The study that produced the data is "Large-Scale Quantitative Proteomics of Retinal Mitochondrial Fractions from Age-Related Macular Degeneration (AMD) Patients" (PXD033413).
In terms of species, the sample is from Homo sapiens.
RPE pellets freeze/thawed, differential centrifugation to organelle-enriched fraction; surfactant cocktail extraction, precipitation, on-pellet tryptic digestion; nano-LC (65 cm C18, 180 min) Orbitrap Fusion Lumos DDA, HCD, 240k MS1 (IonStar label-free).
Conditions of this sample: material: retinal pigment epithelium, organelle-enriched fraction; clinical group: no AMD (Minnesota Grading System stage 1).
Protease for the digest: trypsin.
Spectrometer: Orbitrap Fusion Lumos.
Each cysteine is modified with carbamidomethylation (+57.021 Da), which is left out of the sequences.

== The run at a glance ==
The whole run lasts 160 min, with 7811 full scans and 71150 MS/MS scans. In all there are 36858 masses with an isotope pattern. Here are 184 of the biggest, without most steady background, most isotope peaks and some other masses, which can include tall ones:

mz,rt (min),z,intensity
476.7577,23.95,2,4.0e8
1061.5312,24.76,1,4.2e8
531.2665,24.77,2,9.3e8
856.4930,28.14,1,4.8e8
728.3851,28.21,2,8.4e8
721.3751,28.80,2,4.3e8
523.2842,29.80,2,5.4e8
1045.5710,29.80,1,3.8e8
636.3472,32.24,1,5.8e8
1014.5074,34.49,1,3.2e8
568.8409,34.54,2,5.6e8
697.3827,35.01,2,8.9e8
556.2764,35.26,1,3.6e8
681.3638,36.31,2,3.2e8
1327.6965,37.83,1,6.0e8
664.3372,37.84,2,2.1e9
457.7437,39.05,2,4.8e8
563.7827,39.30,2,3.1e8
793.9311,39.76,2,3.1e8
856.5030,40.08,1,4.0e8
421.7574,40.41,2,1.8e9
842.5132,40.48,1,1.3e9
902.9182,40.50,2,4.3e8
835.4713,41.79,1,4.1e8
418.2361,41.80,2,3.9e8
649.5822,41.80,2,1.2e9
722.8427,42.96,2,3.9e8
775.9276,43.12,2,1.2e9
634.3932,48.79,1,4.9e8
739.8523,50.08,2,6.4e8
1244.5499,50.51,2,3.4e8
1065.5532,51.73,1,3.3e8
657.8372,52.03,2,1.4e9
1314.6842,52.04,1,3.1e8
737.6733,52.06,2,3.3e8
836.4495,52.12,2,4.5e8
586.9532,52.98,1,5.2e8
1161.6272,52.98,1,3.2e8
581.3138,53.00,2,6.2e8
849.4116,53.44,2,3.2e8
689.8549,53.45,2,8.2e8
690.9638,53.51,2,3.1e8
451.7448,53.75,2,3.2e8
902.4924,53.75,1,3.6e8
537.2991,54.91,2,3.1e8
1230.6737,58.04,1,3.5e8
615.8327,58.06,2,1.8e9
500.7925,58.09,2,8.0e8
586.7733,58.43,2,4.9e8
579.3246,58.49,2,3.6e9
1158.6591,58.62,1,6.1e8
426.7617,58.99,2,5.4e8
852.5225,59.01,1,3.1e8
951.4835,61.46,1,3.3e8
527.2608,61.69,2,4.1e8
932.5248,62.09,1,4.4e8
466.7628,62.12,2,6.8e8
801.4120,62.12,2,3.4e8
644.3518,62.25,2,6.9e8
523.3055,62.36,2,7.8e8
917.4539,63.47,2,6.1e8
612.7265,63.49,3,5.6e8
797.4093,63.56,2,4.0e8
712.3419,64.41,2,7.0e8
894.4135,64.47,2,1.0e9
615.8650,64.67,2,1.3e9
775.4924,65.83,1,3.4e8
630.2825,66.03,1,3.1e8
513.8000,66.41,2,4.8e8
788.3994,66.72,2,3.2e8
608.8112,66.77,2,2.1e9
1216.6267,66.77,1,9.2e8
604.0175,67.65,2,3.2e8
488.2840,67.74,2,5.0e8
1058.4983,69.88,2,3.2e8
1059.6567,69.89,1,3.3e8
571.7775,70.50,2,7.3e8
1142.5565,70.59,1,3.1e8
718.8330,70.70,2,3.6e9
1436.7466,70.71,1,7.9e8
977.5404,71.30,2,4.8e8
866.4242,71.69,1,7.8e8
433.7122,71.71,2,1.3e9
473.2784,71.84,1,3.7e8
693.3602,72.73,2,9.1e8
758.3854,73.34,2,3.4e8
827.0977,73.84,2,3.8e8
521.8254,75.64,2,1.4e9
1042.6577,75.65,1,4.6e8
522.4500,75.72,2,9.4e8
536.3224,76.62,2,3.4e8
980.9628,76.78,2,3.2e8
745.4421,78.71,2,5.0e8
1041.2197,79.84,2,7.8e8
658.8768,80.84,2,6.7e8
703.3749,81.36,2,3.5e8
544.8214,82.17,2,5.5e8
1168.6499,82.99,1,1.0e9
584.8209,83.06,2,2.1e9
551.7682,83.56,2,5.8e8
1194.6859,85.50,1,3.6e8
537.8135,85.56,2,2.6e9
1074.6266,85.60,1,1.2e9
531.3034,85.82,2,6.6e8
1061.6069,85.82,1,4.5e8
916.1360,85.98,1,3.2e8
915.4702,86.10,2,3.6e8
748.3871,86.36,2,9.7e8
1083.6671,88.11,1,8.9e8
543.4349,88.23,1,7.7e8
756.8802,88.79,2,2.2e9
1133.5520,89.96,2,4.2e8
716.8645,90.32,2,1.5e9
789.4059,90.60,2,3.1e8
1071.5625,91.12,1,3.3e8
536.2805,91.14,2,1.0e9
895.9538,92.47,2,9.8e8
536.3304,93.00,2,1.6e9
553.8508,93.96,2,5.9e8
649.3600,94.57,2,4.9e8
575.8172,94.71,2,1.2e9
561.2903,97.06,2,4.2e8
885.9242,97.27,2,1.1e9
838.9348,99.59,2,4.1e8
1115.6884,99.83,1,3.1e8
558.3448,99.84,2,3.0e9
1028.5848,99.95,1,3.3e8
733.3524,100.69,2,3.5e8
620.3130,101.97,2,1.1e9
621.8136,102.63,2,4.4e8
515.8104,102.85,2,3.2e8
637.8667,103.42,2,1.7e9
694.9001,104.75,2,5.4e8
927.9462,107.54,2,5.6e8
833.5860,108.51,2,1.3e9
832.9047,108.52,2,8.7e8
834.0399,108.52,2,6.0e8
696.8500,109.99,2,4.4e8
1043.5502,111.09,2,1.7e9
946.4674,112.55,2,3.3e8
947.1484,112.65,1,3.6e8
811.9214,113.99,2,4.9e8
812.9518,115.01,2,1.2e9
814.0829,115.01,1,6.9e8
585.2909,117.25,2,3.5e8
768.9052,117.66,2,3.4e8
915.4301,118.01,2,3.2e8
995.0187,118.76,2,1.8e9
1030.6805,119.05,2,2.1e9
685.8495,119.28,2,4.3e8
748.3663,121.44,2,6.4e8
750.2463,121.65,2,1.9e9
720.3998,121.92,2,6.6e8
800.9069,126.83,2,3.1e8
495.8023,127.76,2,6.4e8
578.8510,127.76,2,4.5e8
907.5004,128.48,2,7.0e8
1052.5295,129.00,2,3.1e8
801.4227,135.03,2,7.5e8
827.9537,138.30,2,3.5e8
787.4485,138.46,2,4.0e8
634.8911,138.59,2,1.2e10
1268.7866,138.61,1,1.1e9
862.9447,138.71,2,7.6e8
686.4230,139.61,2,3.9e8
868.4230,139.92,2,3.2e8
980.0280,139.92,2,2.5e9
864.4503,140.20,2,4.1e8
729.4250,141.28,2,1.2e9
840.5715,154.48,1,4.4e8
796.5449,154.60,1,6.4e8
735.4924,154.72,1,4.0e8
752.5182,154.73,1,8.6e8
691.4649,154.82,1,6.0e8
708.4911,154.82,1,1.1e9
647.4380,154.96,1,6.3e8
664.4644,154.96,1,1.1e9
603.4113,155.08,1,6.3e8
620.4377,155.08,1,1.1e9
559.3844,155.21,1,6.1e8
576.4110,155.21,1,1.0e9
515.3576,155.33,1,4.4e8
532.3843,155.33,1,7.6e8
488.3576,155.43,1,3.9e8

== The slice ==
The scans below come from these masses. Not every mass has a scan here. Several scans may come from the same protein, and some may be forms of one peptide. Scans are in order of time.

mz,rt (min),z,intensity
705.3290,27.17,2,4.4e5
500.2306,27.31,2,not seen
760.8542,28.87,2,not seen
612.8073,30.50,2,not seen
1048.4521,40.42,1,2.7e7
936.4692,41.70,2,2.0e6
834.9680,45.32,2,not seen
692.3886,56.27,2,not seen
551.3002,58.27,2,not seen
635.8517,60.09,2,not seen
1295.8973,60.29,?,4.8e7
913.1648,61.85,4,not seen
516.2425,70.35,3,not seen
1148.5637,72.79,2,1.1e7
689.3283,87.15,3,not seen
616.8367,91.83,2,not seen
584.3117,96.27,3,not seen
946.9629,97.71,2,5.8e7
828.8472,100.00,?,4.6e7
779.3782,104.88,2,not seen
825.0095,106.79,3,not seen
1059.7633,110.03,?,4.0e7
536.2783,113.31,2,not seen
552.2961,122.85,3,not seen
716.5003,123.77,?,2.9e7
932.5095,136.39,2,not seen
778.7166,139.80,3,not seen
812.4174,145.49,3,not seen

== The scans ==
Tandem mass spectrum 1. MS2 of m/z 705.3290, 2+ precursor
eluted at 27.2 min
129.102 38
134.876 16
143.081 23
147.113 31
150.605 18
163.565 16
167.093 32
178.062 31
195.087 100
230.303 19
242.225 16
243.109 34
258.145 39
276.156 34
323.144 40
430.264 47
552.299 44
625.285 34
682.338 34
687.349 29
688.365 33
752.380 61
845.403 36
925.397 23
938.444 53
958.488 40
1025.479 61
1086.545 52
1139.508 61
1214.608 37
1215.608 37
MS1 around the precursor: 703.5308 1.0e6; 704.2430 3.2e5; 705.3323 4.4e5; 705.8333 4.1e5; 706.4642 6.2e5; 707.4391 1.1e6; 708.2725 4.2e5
Assignments: 147.113 -> y1, 276.156 -> y2, 552.299 -> y4, 752.380 -> y6, 938.444 -> y8, 1025.479 -> y9, 1139.508 -> y10, 143.081 -> b2, 129.102 -> y1-H2O, 258.145 -> y2-H2O, 625.285 -> y11-H2O^2
Putative peptide: AAQNSGEAEYIEK
Confidence: high

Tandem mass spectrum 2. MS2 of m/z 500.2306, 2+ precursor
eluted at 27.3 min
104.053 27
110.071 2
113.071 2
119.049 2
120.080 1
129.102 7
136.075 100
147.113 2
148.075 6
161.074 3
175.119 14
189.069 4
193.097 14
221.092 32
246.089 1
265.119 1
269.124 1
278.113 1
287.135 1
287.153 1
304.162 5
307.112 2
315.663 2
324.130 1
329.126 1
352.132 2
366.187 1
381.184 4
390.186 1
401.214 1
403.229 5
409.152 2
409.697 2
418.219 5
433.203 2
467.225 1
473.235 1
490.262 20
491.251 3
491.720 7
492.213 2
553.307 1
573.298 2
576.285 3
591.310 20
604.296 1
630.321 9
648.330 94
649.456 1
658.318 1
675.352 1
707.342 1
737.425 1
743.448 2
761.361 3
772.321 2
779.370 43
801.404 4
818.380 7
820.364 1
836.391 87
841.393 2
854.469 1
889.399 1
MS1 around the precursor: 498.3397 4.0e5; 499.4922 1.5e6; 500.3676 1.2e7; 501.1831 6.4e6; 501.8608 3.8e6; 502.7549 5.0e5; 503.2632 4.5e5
Assignments: 175.119 -> y1, 304.162 -> y2, 403.229 -> y3, 490.262 -> y4, 591.310 -> y5, 648.330 -> y6, 779.370 -> y7, 390.186 -> y7^2, 836.391 -> y8, 221.092 -> b2, 352.132 -> b3, 409.152 -> b4, 287.135 -> y2-NH3, 473.235 -> y4-NH3, 573.298 -> y5-H2O, 287.153 -> y5-H2O^2, 630.321 -> y6-H2O, 315.663 -> y6-H2O^2, 761.361 -> y7-H2O, 381.184 -> y7-H2O^2, 818.380 -> y8-H2O, 409.697 -> y8-H2O^2, 193.097 -> a2, 491.720 -> p-NH3^2, 161.074 -> internal GM-CO, 189.069 -> internal GM, 246.089 -> internal GMG, 104.053 -> immonium M, 136.075 -> immonium Y
Putative peptide: YGMGTSVER
Confidence: high

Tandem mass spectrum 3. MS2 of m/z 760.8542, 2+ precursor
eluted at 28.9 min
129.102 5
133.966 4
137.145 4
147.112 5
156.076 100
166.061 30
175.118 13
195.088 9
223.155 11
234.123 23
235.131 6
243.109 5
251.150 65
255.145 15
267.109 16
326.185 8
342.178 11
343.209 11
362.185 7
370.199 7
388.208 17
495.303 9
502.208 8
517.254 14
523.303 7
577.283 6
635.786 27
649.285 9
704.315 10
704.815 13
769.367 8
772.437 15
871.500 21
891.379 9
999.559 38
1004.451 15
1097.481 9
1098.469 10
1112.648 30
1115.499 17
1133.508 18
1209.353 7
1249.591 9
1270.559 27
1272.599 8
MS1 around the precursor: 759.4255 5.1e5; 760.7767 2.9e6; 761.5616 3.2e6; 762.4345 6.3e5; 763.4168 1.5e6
Assignments: 156.076 -> y1, 255.145 -> y2, 342.178 -> y3, 502.208 -> y4, 649.285 -> y5, 891.379 -> y7, 1004.451 -> y8, 1133.508 -> y9, 1270.559 -> y10, 635.786 -> y10^2, 704.315 -> y11^2, 251.150 -> b2, 388.208 -> b3, 517.254 -> b4, 1115.499 -> y9-H2O, 370.199 -> b3-H2O, 223.155 -> a2, 243.109 -> internal NQ, 267.109 -> internal HE, 704.815 -> y11^2+i
Putative peptide: IHHELNQFCSVH
Confidence: high

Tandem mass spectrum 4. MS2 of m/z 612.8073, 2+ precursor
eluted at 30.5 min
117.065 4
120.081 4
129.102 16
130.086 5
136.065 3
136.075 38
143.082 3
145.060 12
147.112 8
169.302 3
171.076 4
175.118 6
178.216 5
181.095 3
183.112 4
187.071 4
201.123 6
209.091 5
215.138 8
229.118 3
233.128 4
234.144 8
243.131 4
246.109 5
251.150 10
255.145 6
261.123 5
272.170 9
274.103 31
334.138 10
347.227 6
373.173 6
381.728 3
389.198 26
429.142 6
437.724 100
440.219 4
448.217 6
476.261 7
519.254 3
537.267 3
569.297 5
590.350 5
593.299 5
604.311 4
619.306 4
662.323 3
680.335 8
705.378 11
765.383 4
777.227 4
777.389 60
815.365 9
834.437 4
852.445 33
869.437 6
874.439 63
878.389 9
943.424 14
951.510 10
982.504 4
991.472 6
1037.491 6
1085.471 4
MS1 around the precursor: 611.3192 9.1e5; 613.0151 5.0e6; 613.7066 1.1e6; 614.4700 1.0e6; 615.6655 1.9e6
Assignments: 147.112 -> y1, 234.144 -> y2, 347.227 -> y3, 590.350 -> y5, 705.378 -> y6, 852.445 -> y7, 951.510 -> y8, 476.261 -> y8^2, 569.297 -> y10^2, 145.060 -> b2, 274.103 -> b3, 373.173 -> b4, 878.389 -> b8, 991.472 -> b9, 129.102 -> y1-H2O, 130.086 -> y1-NH3, 834.437 -> y7-H2O, 117.065 -> a2, 246.109 -> a3, 120.081 -> immonium F
Putative peptide: SGEVFDKDLSK
Confidence: high

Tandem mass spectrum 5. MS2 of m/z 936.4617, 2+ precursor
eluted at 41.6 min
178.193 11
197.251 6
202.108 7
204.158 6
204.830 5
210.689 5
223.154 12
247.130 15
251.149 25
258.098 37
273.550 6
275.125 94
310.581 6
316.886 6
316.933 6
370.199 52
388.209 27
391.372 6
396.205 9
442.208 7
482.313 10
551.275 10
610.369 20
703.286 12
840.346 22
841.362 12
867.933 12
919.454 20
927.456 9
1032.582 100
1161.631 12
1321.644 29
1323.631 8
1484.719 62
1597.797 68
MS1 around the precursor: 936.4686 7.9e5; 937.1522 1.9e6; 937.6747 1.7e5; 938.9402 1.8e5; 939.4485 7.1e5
Assignments: 482.313 -> y4, 610.369 -> y5, 1032.582 -> y9, 1161.631 -> y10, 1321.644 -> y11, 1484.719 -> y12, 1597.797 -> y13, 867.933 -> y14^2, 275.125 -> b2, 388.209 -> b3, 551.275 -> b4, 840.346 -> b6, 370.199 -> b3-H2O, 247.130 -> a2, 927.456 -> p-H2O^2, 223.154 -> internal HL-CO, 251.149 -> internal HL
Putative peptide: HHLYCEPPVEQPLPR
Confidence: high

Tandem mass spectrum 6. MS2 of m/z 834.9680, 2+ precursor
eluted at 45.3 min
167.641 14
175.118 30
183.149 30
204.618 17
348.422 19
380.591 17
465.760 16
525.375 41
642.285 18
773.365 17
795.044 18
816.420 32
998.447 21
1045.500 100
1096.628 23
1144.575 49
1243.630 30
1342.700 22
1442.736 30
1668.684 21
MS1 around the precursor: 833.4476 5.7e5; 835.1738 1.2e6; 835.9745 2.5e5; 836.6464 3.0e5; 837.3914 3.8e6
Assignments: 1045.500 -> y8, 1243.630 -> y10, 1342.700 -> y11, 525.375 -> b5
Putative peptide: KVVVVVPNEEDWKK
Confidence: fairly high

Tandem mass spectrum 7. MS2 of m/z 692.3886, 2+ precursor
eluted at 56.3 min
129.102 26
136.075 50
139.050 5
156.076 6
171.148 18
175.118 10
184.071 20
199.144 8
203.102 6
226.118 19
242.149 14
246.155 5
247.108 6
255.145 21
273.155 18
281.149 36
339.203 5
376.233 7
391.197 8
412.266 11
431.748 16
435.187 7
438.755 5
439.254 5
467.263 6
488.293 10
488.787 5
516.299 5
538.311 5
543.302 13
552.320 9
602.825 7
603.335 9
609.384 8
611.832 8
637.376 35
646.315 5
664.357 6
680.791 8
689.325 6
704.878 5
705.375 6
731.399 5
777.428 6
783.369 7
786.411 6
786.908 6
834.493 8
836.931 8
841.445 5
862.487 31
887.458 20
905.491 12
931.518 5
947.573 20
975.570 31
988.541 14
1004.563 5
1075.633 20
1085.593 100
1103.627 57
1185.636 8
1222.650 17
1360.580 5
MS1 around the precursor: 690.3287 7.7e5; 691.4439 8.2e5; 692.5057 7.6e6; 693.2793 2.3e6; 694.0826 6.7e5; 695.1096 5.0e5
Assignments: none made
Putative peptide: none found

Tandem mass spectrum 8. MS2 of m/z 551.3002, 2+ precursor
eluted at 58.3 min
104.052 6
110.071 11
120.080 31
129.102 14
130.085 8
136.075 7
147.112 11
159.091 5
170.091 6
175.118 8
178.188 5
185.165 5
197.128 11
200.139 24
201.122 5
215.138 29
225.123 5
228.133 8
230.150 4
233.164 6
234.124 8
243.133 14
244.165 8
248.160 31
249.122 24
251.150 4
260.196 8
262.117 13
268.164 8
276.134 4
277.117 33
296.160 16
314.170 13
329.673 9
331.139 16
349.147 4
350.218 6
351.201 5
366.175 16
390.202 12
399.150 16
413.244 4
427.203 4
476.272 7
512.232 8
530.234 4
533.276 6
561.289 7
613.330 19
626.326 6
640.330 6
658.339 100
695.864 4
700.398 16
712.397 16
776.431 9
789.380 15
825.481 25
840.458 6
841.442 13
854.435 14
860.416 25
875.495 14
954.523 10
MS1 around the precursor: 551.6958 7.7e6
Assignments: 147.112 -> y1, 248.160 -> y2, 476.272 -> y4, 613.330 -> y5, 712.397 -> y6, 825.481 -> y7, 413.244 -> y7^2, 954.523 -> y8, 277.117 -> b2, 390.202 -> b3, 626.326 -> b5, 854.435 -> b7, 129.102 -> y1-H2O, 130.085 -> y1-NH3, 230.150 -> y2-H2O, 249.122 -> a2, 350.218 -> internal LVH, 366.175 -> internal HID, 110.071 -> immonium H, 120.080 -> immonium F
Putative peptide: FELVHIDTK
Confidence: high
Another precursor seems to contribute: ELAMPGEDLK (2+), giving 243.133 -> b2, 260.196 -> y2, 314.170 -> b3, 561.289 -> y5, 658.339 -> y6, 789.380 -> y7, 860.416 -> y8

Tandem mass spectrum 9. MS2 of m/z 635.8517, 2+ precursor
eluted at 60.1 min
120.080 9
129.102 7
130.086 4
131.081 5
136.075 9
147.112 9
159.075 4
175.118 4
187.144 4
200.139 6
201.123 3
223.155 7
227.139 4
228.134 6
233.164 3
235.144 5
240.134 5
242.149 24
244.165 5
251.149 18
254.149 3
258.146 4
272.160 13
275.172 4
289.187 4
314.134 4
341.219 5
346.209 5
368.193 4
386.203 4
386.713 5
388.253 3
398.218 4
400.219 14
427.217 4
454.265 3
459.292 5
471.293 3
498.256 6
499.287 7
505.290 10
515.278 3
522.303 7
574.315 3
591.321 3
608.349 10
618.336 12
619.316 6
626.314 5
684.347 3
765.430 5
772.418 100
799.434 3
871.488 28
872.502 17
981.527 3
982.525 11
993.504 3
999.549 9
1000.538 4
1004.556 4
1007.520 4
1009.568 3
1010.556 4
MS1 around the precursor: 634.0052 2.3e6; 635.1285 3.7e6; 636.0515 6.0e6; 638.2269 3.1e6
Assignments: 147.112 -> y1, 275.172 -> y2, 346.209 -> y3, 459.292 -> y4, 574.315 -> y5, 772.418 -> y7, 386.713 -> y7^2, 871.488 -> y8, 999.549 -> y9, 159.075 -> b2, 272.160 -> b3, 400.219 -> b4, 499.287 -> b5, 129.102 -> y1-H2O, 130.086 -> y1-NH3, 258.146 -> y2-NH3, 981.527 -> y9-H2O, 982.525 -> y9-NH3, 254.149 -> b3-H2O, 131.081 -> a2, 244.165 -> a3, 471.293 -> a5, 200.139 -> internal QV-CO, 228.134 -> internal QV, 242.149 -> internal IQ, 314.134 -> internal PTD, 341.219 -> internal IQV, 427.217 -> internal PTDL, 498.256 -> internal PTDLA, 626.314 -> internal PTDLAQ
Putative peptide: SAIQVPTDLAQK
Confidence: high

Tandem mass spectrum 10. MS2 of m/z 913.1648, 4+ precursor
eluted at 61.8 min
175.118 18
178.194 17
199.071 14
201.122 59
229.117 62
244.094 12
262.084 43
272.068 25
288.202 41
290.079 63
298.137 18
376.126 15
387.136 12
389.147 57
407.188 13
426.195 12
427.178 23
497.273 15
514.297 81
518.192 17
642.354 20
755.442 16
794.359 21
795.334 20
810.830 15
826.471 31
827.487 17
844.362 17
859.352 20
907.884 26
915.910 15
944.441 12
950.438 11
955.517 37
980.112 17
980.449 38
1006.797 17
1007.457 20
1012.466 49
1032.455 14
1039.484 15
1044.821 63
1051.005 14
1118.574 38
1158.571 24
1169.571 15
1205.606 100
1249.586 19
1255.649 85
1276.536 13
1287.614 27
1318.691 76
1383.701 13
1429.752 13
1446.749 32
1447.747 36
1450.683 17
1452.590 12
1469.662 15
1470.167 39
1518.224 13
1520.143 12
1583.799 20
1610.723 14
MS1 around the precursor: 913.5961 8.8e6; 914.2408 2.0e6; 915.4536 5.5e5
Assignments: 175.118 -> y1, 288.202 -> y2, 514.297 -> y4, 642.354 -> y5, 755.442 -> y6, 826.471 -> y7, 955.517 -> y8, 1118.574 -> y9, 1205.606 -> y10, 1318.691 -> y11, 1446.749 -> y12, 1583.799 -> y13, 1051.005 -> y17^2, 1469.662 -> y24^2, 980.112 -> y24^3, 1518.224 -> y25^2, 1012.466 -> y25^3, 1044.821 -> y26^3, 229.117 -> b2, 389.147 -> b3, 518.192 -> b4, 497.273 -> y4-NH3, 201.122 -> a2, 262.084 -> internal TC, 272.068 -> internal EC-H2O, 290.079 -> internal EC, 407.188 -> internal PPPD, 980.449 -> y24^3+i, 1447.747 -> y12+i, 1470.167 -> y24^2+i
Putative peptide: VECEPPPDTQCHVTCQQHQLSYEALQPELR
Confidence: high

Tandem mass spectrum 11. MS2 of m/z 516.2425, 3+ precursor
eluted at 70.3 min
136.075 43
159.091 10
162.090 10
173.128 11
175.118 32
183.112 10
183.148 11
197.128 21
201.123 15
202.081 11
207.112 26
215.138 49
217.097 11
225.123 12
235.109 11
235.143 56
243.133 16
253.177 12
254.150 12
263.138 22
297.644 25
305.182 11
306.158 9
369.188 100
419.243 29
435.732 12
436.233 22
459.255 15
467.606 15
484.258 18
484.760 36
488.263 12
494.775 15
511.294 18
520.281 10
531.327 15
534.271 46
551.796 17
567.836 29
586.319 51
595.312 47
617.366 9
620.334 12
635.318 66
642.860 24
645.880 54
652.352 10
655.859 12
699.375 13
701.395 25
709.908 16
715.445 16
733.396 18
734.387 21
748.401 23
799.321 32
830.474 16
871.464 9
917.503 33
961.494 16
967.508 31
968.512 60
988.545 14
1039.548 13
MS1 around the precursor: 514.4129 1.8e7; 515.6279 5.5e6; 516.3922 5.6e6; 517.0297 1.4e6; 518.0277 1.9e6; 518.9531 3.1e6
Assignments: 175.118 -> y1, 306.158 -> y2, 419.243 -> y3, 534.271 -> y4, 635.318 -> y5, 748.401 -> y6, 799.321 -> b6, 225.123 -> b2-NH3
Putative peptide: LQHCMELTDLMR
Confidence: high

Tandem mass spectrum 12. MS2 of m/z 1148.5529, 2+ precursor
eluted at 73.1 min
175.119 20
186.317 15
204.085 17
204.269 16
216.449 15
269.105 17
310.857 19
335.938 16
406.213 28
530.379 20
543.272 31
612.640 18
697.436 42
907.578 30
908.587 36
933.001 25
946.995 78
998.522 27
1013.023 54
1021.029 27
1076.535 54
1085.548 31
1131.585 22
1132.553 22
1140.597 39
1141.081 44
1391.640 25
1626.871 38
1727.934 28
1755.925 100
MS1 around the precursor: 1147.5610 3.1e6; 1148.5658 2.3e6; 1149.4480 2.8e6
Assignments: none made
Putative peptide: none found

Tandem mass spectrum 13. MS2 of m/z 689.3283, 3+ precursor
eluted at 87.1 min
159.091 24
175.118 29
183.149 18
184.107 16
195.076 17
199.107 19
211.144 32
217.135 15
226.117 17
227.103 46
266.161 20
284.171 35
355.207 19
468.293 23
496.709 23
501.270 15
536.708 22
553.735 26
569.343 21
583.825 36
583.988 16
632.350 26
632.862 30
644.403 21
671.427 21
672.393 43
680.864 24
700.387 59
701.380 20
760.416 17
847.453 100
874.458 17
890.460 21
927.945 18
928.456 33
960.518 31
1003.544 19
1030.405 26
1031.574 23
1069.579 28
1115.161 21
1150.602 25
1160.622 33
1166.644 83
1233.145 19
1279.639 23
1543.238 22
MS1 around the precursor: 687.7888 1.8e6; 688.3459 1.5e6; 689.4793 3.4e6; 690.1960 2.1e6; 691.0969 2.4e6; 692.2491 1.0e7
Assignments: 284.171 -> y2, 355.207 -> y3, 468.293 -> y4, 569.343 -> y5, 700.387 -> y6, 847.453 -> y7, 960.518 -> y8, 1031.574 -> y9, 1160.622 -> y10, 927.945 -> y16^2, 553.735 -> b10^2, 266.161 -> y2-H2O, 195.076 -> b2-NH3, 184.107 -> a2
Putative peptide: NPNDNDHVEAIFMTLAHK
Confidence: high

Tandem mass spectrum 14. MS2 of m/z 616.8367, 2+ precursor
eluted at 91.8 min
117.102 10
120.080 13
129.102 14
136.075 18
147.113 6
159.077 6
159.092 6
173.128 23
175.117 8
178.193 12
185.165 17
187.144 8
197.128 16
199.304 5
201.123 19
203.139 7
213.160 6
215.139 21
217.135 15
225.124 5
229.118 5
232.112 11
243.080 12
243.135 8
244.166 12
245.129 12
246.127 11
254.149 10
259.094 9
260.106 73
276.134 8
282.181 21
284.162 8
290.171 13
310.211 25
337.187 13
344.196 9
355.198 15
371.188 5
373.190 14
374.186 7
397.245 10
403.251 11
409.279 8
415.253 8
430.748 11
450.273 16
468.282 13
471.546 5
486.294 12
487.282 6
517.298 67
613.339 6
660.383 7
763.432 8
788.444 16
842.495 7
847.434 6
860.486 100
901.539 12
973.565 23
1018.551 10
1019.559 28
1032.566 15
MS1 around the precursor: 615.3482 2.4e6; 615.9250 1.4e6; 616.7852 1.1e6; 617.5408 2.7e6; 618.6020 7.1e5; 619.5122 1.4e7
Assignments: 147.113 -> y1, 517.298 -> y5, 763.432 -> y7, 860.486 -> y8, 430.748 -> y8^2, 973.565 -> y9, 487.282 -> y9^2, 260.106 -> b2, 373.190 -> b3, 129.102 -> y1-H2O, 232.112 -> a2, 344.196 -> internal PFV, 120.080 -> immonium F
Putative peptide: VCLPFVPATTK
Confidence: high

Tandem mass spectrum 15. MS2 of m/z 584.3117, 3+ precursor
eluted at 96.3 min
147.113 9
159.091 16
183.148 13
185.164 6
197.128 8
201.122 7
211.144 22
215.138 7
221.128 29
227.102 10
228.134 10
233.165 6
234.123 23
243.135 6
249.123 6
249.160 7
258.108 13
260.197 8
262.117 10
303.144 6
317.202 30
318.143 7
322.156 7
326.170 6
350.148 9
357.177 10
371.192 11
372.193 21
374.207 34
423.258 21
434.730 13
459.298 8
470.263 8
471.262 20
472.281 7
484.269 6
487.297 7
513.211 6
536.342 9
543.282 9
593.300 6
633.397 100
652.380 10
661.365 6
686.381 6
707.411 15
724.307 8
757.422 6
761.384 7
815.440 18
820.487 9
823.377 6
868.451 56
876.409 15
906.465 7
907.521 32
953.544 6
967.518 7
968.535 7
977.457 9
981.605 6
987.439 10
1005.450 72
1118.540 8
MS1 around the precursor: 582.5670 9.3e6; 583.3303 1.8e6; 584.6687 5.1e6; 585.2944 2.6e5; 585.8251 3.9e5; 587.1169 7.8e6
Assignments: 147.113 -> y1, 260.197 -> y2, 423.258 -> y3, 536.342 -> y4, 633.397 -> y5, 317.202 -> y5^2, 761.384 -> b6, 876.409 -> b7, 1005.450 -> b8, 1118.540 -> b9, 372.193 -> b6-H2O^2, 987.439 -> b8-H2O, 977.457 -> a8, 374.207 -> internal PLY
Putative peptide: KLFQEDDEIPLYLK
Confidence: high

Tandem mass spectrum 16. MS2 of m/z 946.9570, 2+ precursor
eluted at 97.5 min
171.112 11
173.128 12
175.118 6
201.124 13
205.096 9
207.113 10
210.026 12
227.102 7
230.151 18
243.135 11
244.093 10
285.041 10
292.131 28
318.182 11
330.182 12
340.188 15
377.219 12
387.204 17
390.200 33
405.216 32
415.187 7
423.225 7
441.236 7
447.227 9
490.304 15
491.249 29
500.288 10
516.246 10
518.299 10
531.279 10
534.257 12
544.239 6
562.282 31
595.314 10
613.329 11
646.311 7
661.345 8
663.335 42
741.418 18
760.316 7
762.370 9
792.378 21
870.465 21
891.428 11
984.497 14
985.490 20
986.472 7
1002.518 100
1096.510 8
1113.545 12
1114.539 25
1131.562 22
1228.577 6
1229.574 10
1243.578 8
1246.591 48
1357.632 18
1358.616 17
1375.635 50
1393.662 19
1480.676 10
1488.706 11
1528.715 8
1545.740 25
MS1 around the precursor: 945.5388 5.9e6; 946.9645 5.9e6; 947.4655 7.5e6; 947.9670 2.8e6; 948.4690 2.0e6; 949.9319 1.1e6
Assignments: 390.200 -> y3, 491.249 -> y4, 562.282 -> y5, 663.335 -> y6, 792.378 -> y7, 1002.518 -> y9, 1131.562 -> y10, 1246.591 -> y11, 1375.635 -> y12, 1488.706 -> y13, 1545.740 -> y14, 201.124 -> b2, 405.216 -> b4, 518.299 -> b5, 762.370 -> b7, 244.093 -> y2-H2O, 646.311 -> y6-NH3, 984.497 -> y9-H2O, 985.490 -> y9-NH3, 1113.545 -> y10-H2O, 1114.539 -> y10-NH3, 1228.577 -> y11-H2O, 1229.574 -> y11-NH3, 1357.632 -> y12-H2O, 1358.616 -> y12-NH3, 1528.715 -> y14-NH3, 330.182 -> b3-H2O, 387.204 -> b4-H2O, 500.288 -> b5-H2O, 173.128 -> a2, 377.219 -> a4, 490.304 -> a5, 171.112 -> internal GL, 205.096 -> internal FG, 227.102 -> internal EP, 230.151 -> internal TK, 243.135 -> internal LE, 292.131 -> internal SFG, 318.182 -> internal FGL, 340.188 -> internal EPL, 415.187 -> internal GLED, 441.236 -> internal PLET, 447.227 -> internal FGLE
Putative peptide: LSFGLEDEPLETATKEN
Confidence: high

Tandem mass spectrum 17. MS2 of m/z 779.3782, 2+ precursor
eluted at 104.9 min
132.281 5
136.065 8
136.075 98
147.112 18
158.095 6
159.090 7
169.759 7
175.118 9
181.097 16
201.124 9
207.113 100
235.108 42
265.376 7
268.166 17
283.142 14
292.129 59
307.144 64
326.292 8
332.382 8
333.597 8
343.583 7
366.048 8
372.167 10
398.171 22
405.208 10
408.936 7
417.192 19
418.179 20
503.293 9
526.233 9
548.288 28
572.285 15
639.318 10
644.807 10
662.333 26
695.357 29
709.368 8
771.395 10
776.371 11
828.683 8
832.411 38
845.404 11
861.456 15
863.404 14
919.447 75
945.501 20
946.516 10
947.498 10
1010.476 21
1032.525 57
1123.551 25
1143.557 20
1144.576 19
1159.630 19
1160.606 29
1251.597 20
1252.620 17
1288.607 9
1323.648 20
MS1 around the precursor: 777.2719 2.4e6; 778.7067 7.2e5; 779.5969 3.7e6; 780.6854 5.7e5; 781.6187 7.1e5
Assignments: 147.112 -> y1, 307.144 -> y2, 548.288 -> y4, 695.357 -> y5, 832.411 -> y6, 919.447 -> y7, 1032.525 -> y8, 1160.606 -> y9, 1323.648 -> y10, 662.333 -> y10^2, 235.108 -> b2, 398.171 -> b3, 526.233 -> b4, 639.318 -> b5, 863.404 -> b7, 1010.476 -> b8, 1123.551 -> b9, 1251.597 -> b10, 417.192 -> y3-H2O, 418.179 -> y3-NH3, 1143.557 -> y9-NH3, 572.285 -> y9-NH3^2, 845.404 -> b7-H2O, 207.113 -> a2, 201.124 -> internal LS, 292.129 -> internal YQ, 372.167 -> internal SHF, 136.075 -> immonium Y
Putative peptide: SFYQLSHFLQCK
Confidence: high

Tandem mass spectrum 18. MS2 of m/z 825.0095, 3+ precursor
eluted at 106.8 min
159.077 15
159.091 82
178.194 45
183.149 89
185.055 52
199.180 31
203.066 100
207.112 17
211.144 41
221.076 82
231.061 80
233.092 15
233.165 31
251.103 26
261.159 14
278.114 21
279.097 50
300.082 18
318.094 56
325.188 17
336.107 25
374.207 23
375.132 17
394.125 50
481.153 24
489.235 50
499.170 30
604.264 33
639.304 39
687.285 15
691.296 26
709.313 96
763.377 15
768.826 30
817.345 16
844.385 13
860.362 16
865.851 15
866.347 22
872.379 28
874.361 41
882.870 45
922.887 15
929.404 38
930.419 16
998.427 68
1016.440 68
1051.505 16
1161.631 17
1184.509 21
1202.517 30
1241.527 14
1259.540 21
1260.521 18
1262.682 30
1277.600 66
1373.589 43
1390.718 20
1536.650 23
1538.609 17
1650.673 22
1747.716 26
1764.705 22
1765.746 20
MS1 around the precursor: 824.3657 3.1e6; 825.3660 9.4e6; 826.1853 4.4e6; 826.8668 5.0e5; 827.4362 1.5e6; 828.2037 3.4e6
Assignments: 221.076 -> y2, 336.107 -> y3, 499.170 -> y4, 709.313 -> b6, 872.379 -> b7, 929.404 -> b8, 1016.440 -> b9, 1202.517 -> b10, 1259.540 -> b11, 1373.589 -> b12, 687.285 -> b12^2, 1536.650 -> b13, 768.826 -> b13^2, 1650.673 -> b14, 1764.705 -> b15, 882.870 -> b15^2, 1184.509 -> b20^2, 203.066 -> y2-H2O, 318.094 -> y3-H2O, 481.153 -> y4-H2O, 691.296 -> b6-H2O, 998.427 -> b9-H2O, 1241.527 -> b11-H2O, 817.345 -> b14-NH3^2, 1747.716 -> b15-NH3, 874.361 -> b15-NH3^2, 922.887 -> b16-NH3^2, 199.180 -> a2, 844.385 -> a7, 183.149 -> internal PL-CO, 211.144 -> internal PL, 231.061 -> internal DD, 251.103 -> internal DY-CO, 278.114 -> internal NY, 279.097 -> internal DY, 325.188 -> internal NPL, 374.207 -> internal PLY, 394.125 -> internal YDD, 489.235 -> internal PLYD, 604.264 -> internal PLYDD, 159.091 -> immonium W
Putative peptide: LLDDHDYGSWGNYNNPLYDDS
Confidence: high

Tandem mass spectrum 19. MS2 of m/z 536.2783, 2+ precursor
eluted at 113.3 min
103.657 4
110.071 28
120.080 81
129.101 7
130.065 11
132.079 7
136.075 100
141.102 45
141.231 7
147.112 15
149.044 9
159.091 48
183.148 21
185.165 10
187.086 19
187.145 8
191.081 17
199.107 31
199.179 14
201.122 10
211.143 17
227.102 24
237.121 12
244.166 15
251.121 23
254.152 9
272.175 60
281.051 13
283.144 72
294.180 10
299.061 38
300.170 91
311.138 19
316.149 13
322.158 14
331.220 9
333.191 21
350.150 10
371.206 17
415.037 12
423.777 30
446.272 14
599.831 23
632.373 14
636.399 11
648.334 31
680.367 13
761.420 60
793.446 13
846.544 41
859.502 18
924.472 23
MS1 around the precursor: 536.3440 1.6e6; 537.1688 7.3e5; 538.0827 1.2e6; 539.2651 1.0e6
Assignments: 147.112 -> y1, 333.191 -> y2, 446.272 -> y3, 648.334 -> y5, 761.420 -> y6, 924.472 -> y7, 311.138 -> b2, 129.101 -> y1-H2O, 283.144 -> a2, 316.149 -> internal ISD, 120.080 -> immonium F, 136.075 -> immonium Y, 159.091 -> immonium W
Putative peptide: FYISDLWK
Confidence: high

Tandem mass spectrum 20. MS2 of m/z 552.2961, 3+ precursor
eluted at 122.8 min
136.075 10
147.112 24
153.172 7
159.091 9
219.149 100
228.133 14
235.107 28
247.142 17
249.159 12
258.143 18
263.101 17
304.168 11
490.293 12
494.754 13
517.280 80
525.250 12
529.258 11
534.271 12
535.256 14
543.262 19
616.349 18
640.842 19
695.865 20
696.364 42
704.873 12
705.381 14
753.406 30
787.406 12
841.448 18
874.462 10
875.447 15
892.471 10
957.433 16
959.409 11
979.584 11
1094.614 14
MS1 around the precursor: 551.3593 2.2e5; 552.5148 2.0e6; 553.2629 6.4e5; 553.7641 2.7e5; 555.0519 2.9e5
Assignments: 147.112 -> y1, 517.280 -> y4, 616.349 -> y5, 753.406 -> y6, 979.584 -> y8, 490.293 -> y8^2, 1094.614 -> y9, 640.842 -> y10^2, 704.873 -> y11^2, 247.142 -> b2, 695.865 -> y11-H2O^2, 696.364 -> y11-NH3^2, 543.262 -> b4-H2O, 219.149 -> a2, 228.133 -> internal VQ, 159.091 -> immonium W, 705.381 -> y11^2+i
Putative peptide: FVQWDLLHVPCLK
Confidence: high

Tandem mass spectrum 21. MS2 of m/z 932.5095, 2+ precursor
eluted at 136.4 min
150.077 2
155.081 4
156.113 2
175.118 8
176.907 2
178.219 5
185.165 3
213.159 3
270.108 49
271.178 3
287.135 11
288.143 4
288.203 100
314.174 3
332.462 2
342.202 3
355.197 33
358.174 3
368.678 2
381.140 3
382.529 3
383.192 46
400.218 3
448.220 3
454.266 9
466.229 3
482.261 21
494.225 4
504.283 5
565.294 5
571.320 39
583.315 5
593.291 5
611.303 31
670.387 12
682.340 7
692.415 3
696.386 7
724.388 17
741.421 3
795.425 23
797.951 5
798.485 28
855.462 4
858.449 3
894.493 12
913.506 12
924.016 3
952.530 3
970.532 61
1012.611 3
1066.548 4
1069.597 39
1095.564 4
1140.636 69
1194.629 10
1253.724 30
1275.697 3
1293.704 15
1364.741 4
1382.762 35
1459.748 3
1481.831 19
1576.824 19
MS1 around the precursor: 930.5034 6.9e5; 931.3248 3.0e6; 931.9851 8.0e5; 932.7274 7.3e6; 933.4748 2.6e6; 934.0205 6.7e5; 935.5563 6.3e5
Assignments: 175.118 -> y1, 288.203 -> y2, 571.320 -> y5, 670.387 -> y6, 798.485 -> y7, 913.506 -> y8, 970.532 -> y9, 1069.597 -> y10, 1140.636 -> y11, 1253.724 -> y12, 1382.762 -> y13, 1481.831 -> y14, 741.421 -> y14^2, 155.081 -> b2, 270.108 -> b3, 383.192 -> b4, 482.261 -> b5, 611.303 -> b6, 724.388 -> b7, 795.425 -> b8, 894.493 -> b9, 1066.548 -> b11, 1194.629 -> b12, 1293.704 -> b13, 1576.824 -> b16, 271.178 -> y2-NH3, 1364.741 -> y13-H2O, 593.291 -> b6-H2O, 1275.697 -> b13-H2O, 355.197 -> a4, 454.266 -> a5, 185.165 -> internal IV-CO, 213.159 -> internal IV, 342.202 -> internal IVE, 400.218 -> internal VGDK
Putative peptide: PGDIVEIAVGDKVPADIR
Confidence: high

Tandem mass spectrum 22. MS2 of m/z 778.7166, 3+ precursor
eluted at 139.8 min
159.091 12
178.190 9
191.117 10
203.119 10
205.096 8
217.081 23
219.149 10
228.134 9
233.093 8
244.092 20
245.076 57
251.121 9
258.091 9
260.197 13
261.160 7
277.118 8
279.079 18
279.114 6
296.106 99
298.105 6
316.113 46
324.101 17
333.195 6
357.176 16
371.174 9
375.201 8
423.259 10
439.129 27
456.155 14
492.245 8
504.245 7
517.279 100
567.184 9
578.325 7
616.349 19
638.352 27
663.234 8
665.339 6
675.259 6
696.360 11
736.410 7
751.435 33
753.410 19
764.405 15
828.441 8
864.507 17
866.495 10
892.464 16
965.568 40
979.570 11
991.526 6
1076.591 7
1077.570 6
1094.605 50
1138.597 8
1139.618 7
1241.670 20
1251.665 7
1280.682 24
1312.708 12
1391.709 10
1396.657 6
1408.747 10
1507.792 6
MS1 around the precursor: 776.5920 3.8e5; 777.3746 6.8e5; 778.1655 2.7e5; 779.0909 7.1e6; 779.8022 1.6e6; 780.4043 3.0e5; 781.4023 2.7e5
Relative to scan 20, the neutral mass is about 679.26 Da heavier. Recurring here: scan 20's y4, y5, y6, y8 and y9.
Assignments: 260.197 -> y2, 517.279 -> y4, 616.349 -> y5, 753.410 -> y6, 866.495 -> y7, 979.570 -> y8, 1094.605 -> y9, 1280.682 -> y10, 1408.747 -> y11, 1507.792 -> y12, 324.101 -> b2, 439.129 -> b3, 567.184 -> b4, 1076.591 -> y9-H2O, 1077.570 -> y9-NH3, 1391.709 -> y11-NH3, 696.360 -> y11-NH3^2, 663.234 -> b5-NH3, 296.106 -> a2, 228.134 -> internal VQ, 244.092 -> internal DQ, 258.091 -> internal PC, 261.160 -> internal LF, 357.176 -> internal DQL, 371.174 -> internal PCL, 375.201 -> internal FVQ, 504.245 -> internal DQLF, 159.091 -> immonium W
Putative peptide: CYDQLFVQWDLLHVPCLK
Confidence: high
Another precursor seems to contribute: DEAFETILSQYIK (2+), giving 245.076 -> b2, 316.113 -> b3, 423.259 -> y3, 638.352 -> y5, 751.435 -> y6, 965.568 -> y8, 1241.670 -> y10, 1312.708 -> y11

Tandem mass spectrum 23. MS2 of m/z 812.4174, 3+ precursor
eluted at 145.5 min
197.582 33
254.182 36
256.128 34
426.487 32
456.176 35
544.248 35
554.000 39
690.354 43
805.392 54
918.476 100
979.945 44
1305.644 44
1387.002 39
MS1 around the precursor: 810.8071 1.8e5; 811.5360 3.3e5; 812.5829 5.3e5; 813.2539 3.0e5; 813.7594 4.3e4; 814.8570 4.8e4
Assignments: 690.354 -> y6, 805.392 -> y7, 918.476 -> y8, 1305.644 -> y12, 256.128 -> b3-H2O
Putative peptide: SSVIQVFQQLGCAVIDVDVMAR
Confidence: low

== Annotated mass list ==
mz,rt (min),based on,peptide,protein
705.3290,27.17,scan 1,AAQNSGEAEYIEK,LAMB1
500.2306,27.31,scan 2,YGMGTSVER,PDHA1
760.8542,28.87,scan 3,IHHELNQFCSVH,ERLIN2
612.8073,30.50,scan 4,SGEVFDKDLSK,DAAM1
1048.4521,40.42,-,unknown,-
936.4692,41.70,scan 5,HHLYCEPPVEQPLPR,PLXNB1
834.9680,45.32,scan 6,KVVVVVPNEEDWKK,HNRNPUL2
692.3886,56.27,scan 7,unknown,-
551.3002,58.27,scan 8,FELVHIDTK,DAAM1
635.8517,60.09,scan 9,SAIQVPTDLAQK,RAB33B
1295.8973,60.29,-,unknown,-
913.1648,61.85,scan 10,VECEPPPDTQCHVTCQQHQLSYEALQPELR,PLXNB1
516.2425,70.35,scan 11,LQHCMELTDLMR,RMND1
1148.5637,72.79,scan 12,unknown,-
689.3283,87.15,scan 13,NPNDNDHVEAIFMTLAHK,RAB33B
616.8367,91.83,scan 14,VCLPFVPATTK,ATPSCKMT
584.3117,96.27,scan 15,KLFQEDDEIPLYLK,COX7A2
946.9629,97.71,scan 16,LSFGLEDEPLETATKEN,ERLIN2
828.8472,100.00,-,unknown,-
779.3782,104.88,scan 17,SFYQLSHFLQCK,ATP2A2
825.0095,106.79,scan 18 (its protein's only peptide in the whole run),LLDDHDYGSWGNYNNPLYDDS,PARM1 (rests on one peptide)
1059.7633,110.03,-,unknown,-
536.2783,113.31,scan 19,FYISDLWK,ATPSCKMT
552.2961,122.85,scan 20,FVQWDLLHVPCLK,MPDU1
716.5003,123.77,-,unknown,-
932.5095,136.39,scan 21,PGDIVEIAVGDKVPADIR,ATP2A2
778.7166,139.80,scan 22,CYDQLFVQWDLLHVPCLK,MPDU1
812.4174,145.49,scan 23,SSVIQVFQQLGCAVIDVDVMAR (uncertain),"DCAKD, if the peptide is right"

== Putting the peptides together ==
- Scans 3 and 16: 2 peptides of Erlin-2 (ERLIN2, O94905). These scans cover residues 120-131 and 323-339 of its 339 residues.
- Scans 4 and 8: 2 peptides of Disheveled-associated activator of morphogenesis 1 (DAAM1, Q9Y4D1). These scans cover residues 350-358 and 1042-1052 of its 1078 residues.
- Scans 5 and 10: 2 peptides of Plexin-B1 (PLXNB1, O43157). These scans cover residues 967-996 and 1433-1447 of its 2135 residues.
- Scans 9 and 13: 2 peptides of Ras-related protein Rab-33B (RAB33B, Q9H082). These scans cover residues 154-165 and 181-198 of its 229 residues.
- Scans 14 and 19: 2 peptides of ATP synthase subunit C lysine N-methyltransferase (ATPSCKMT, Q6P4H8). These scans cover residues 66-76 and 141-148 of its 233 residues.
- Scans 17 and 21: 2 peptides of Sarcoplasmic/endoplasmic reticulum calcium ATPase 2 (ATP2A2, P16615). These scans cover residues 147-164 and 865-876 of its 1042 residues.
- Scans 20 and 22: 2 peptides of Mannose-P-dolichol utilization defect 1 protein (MPDU1, O75352). These scans cover residues 22-39 of its 247 residues.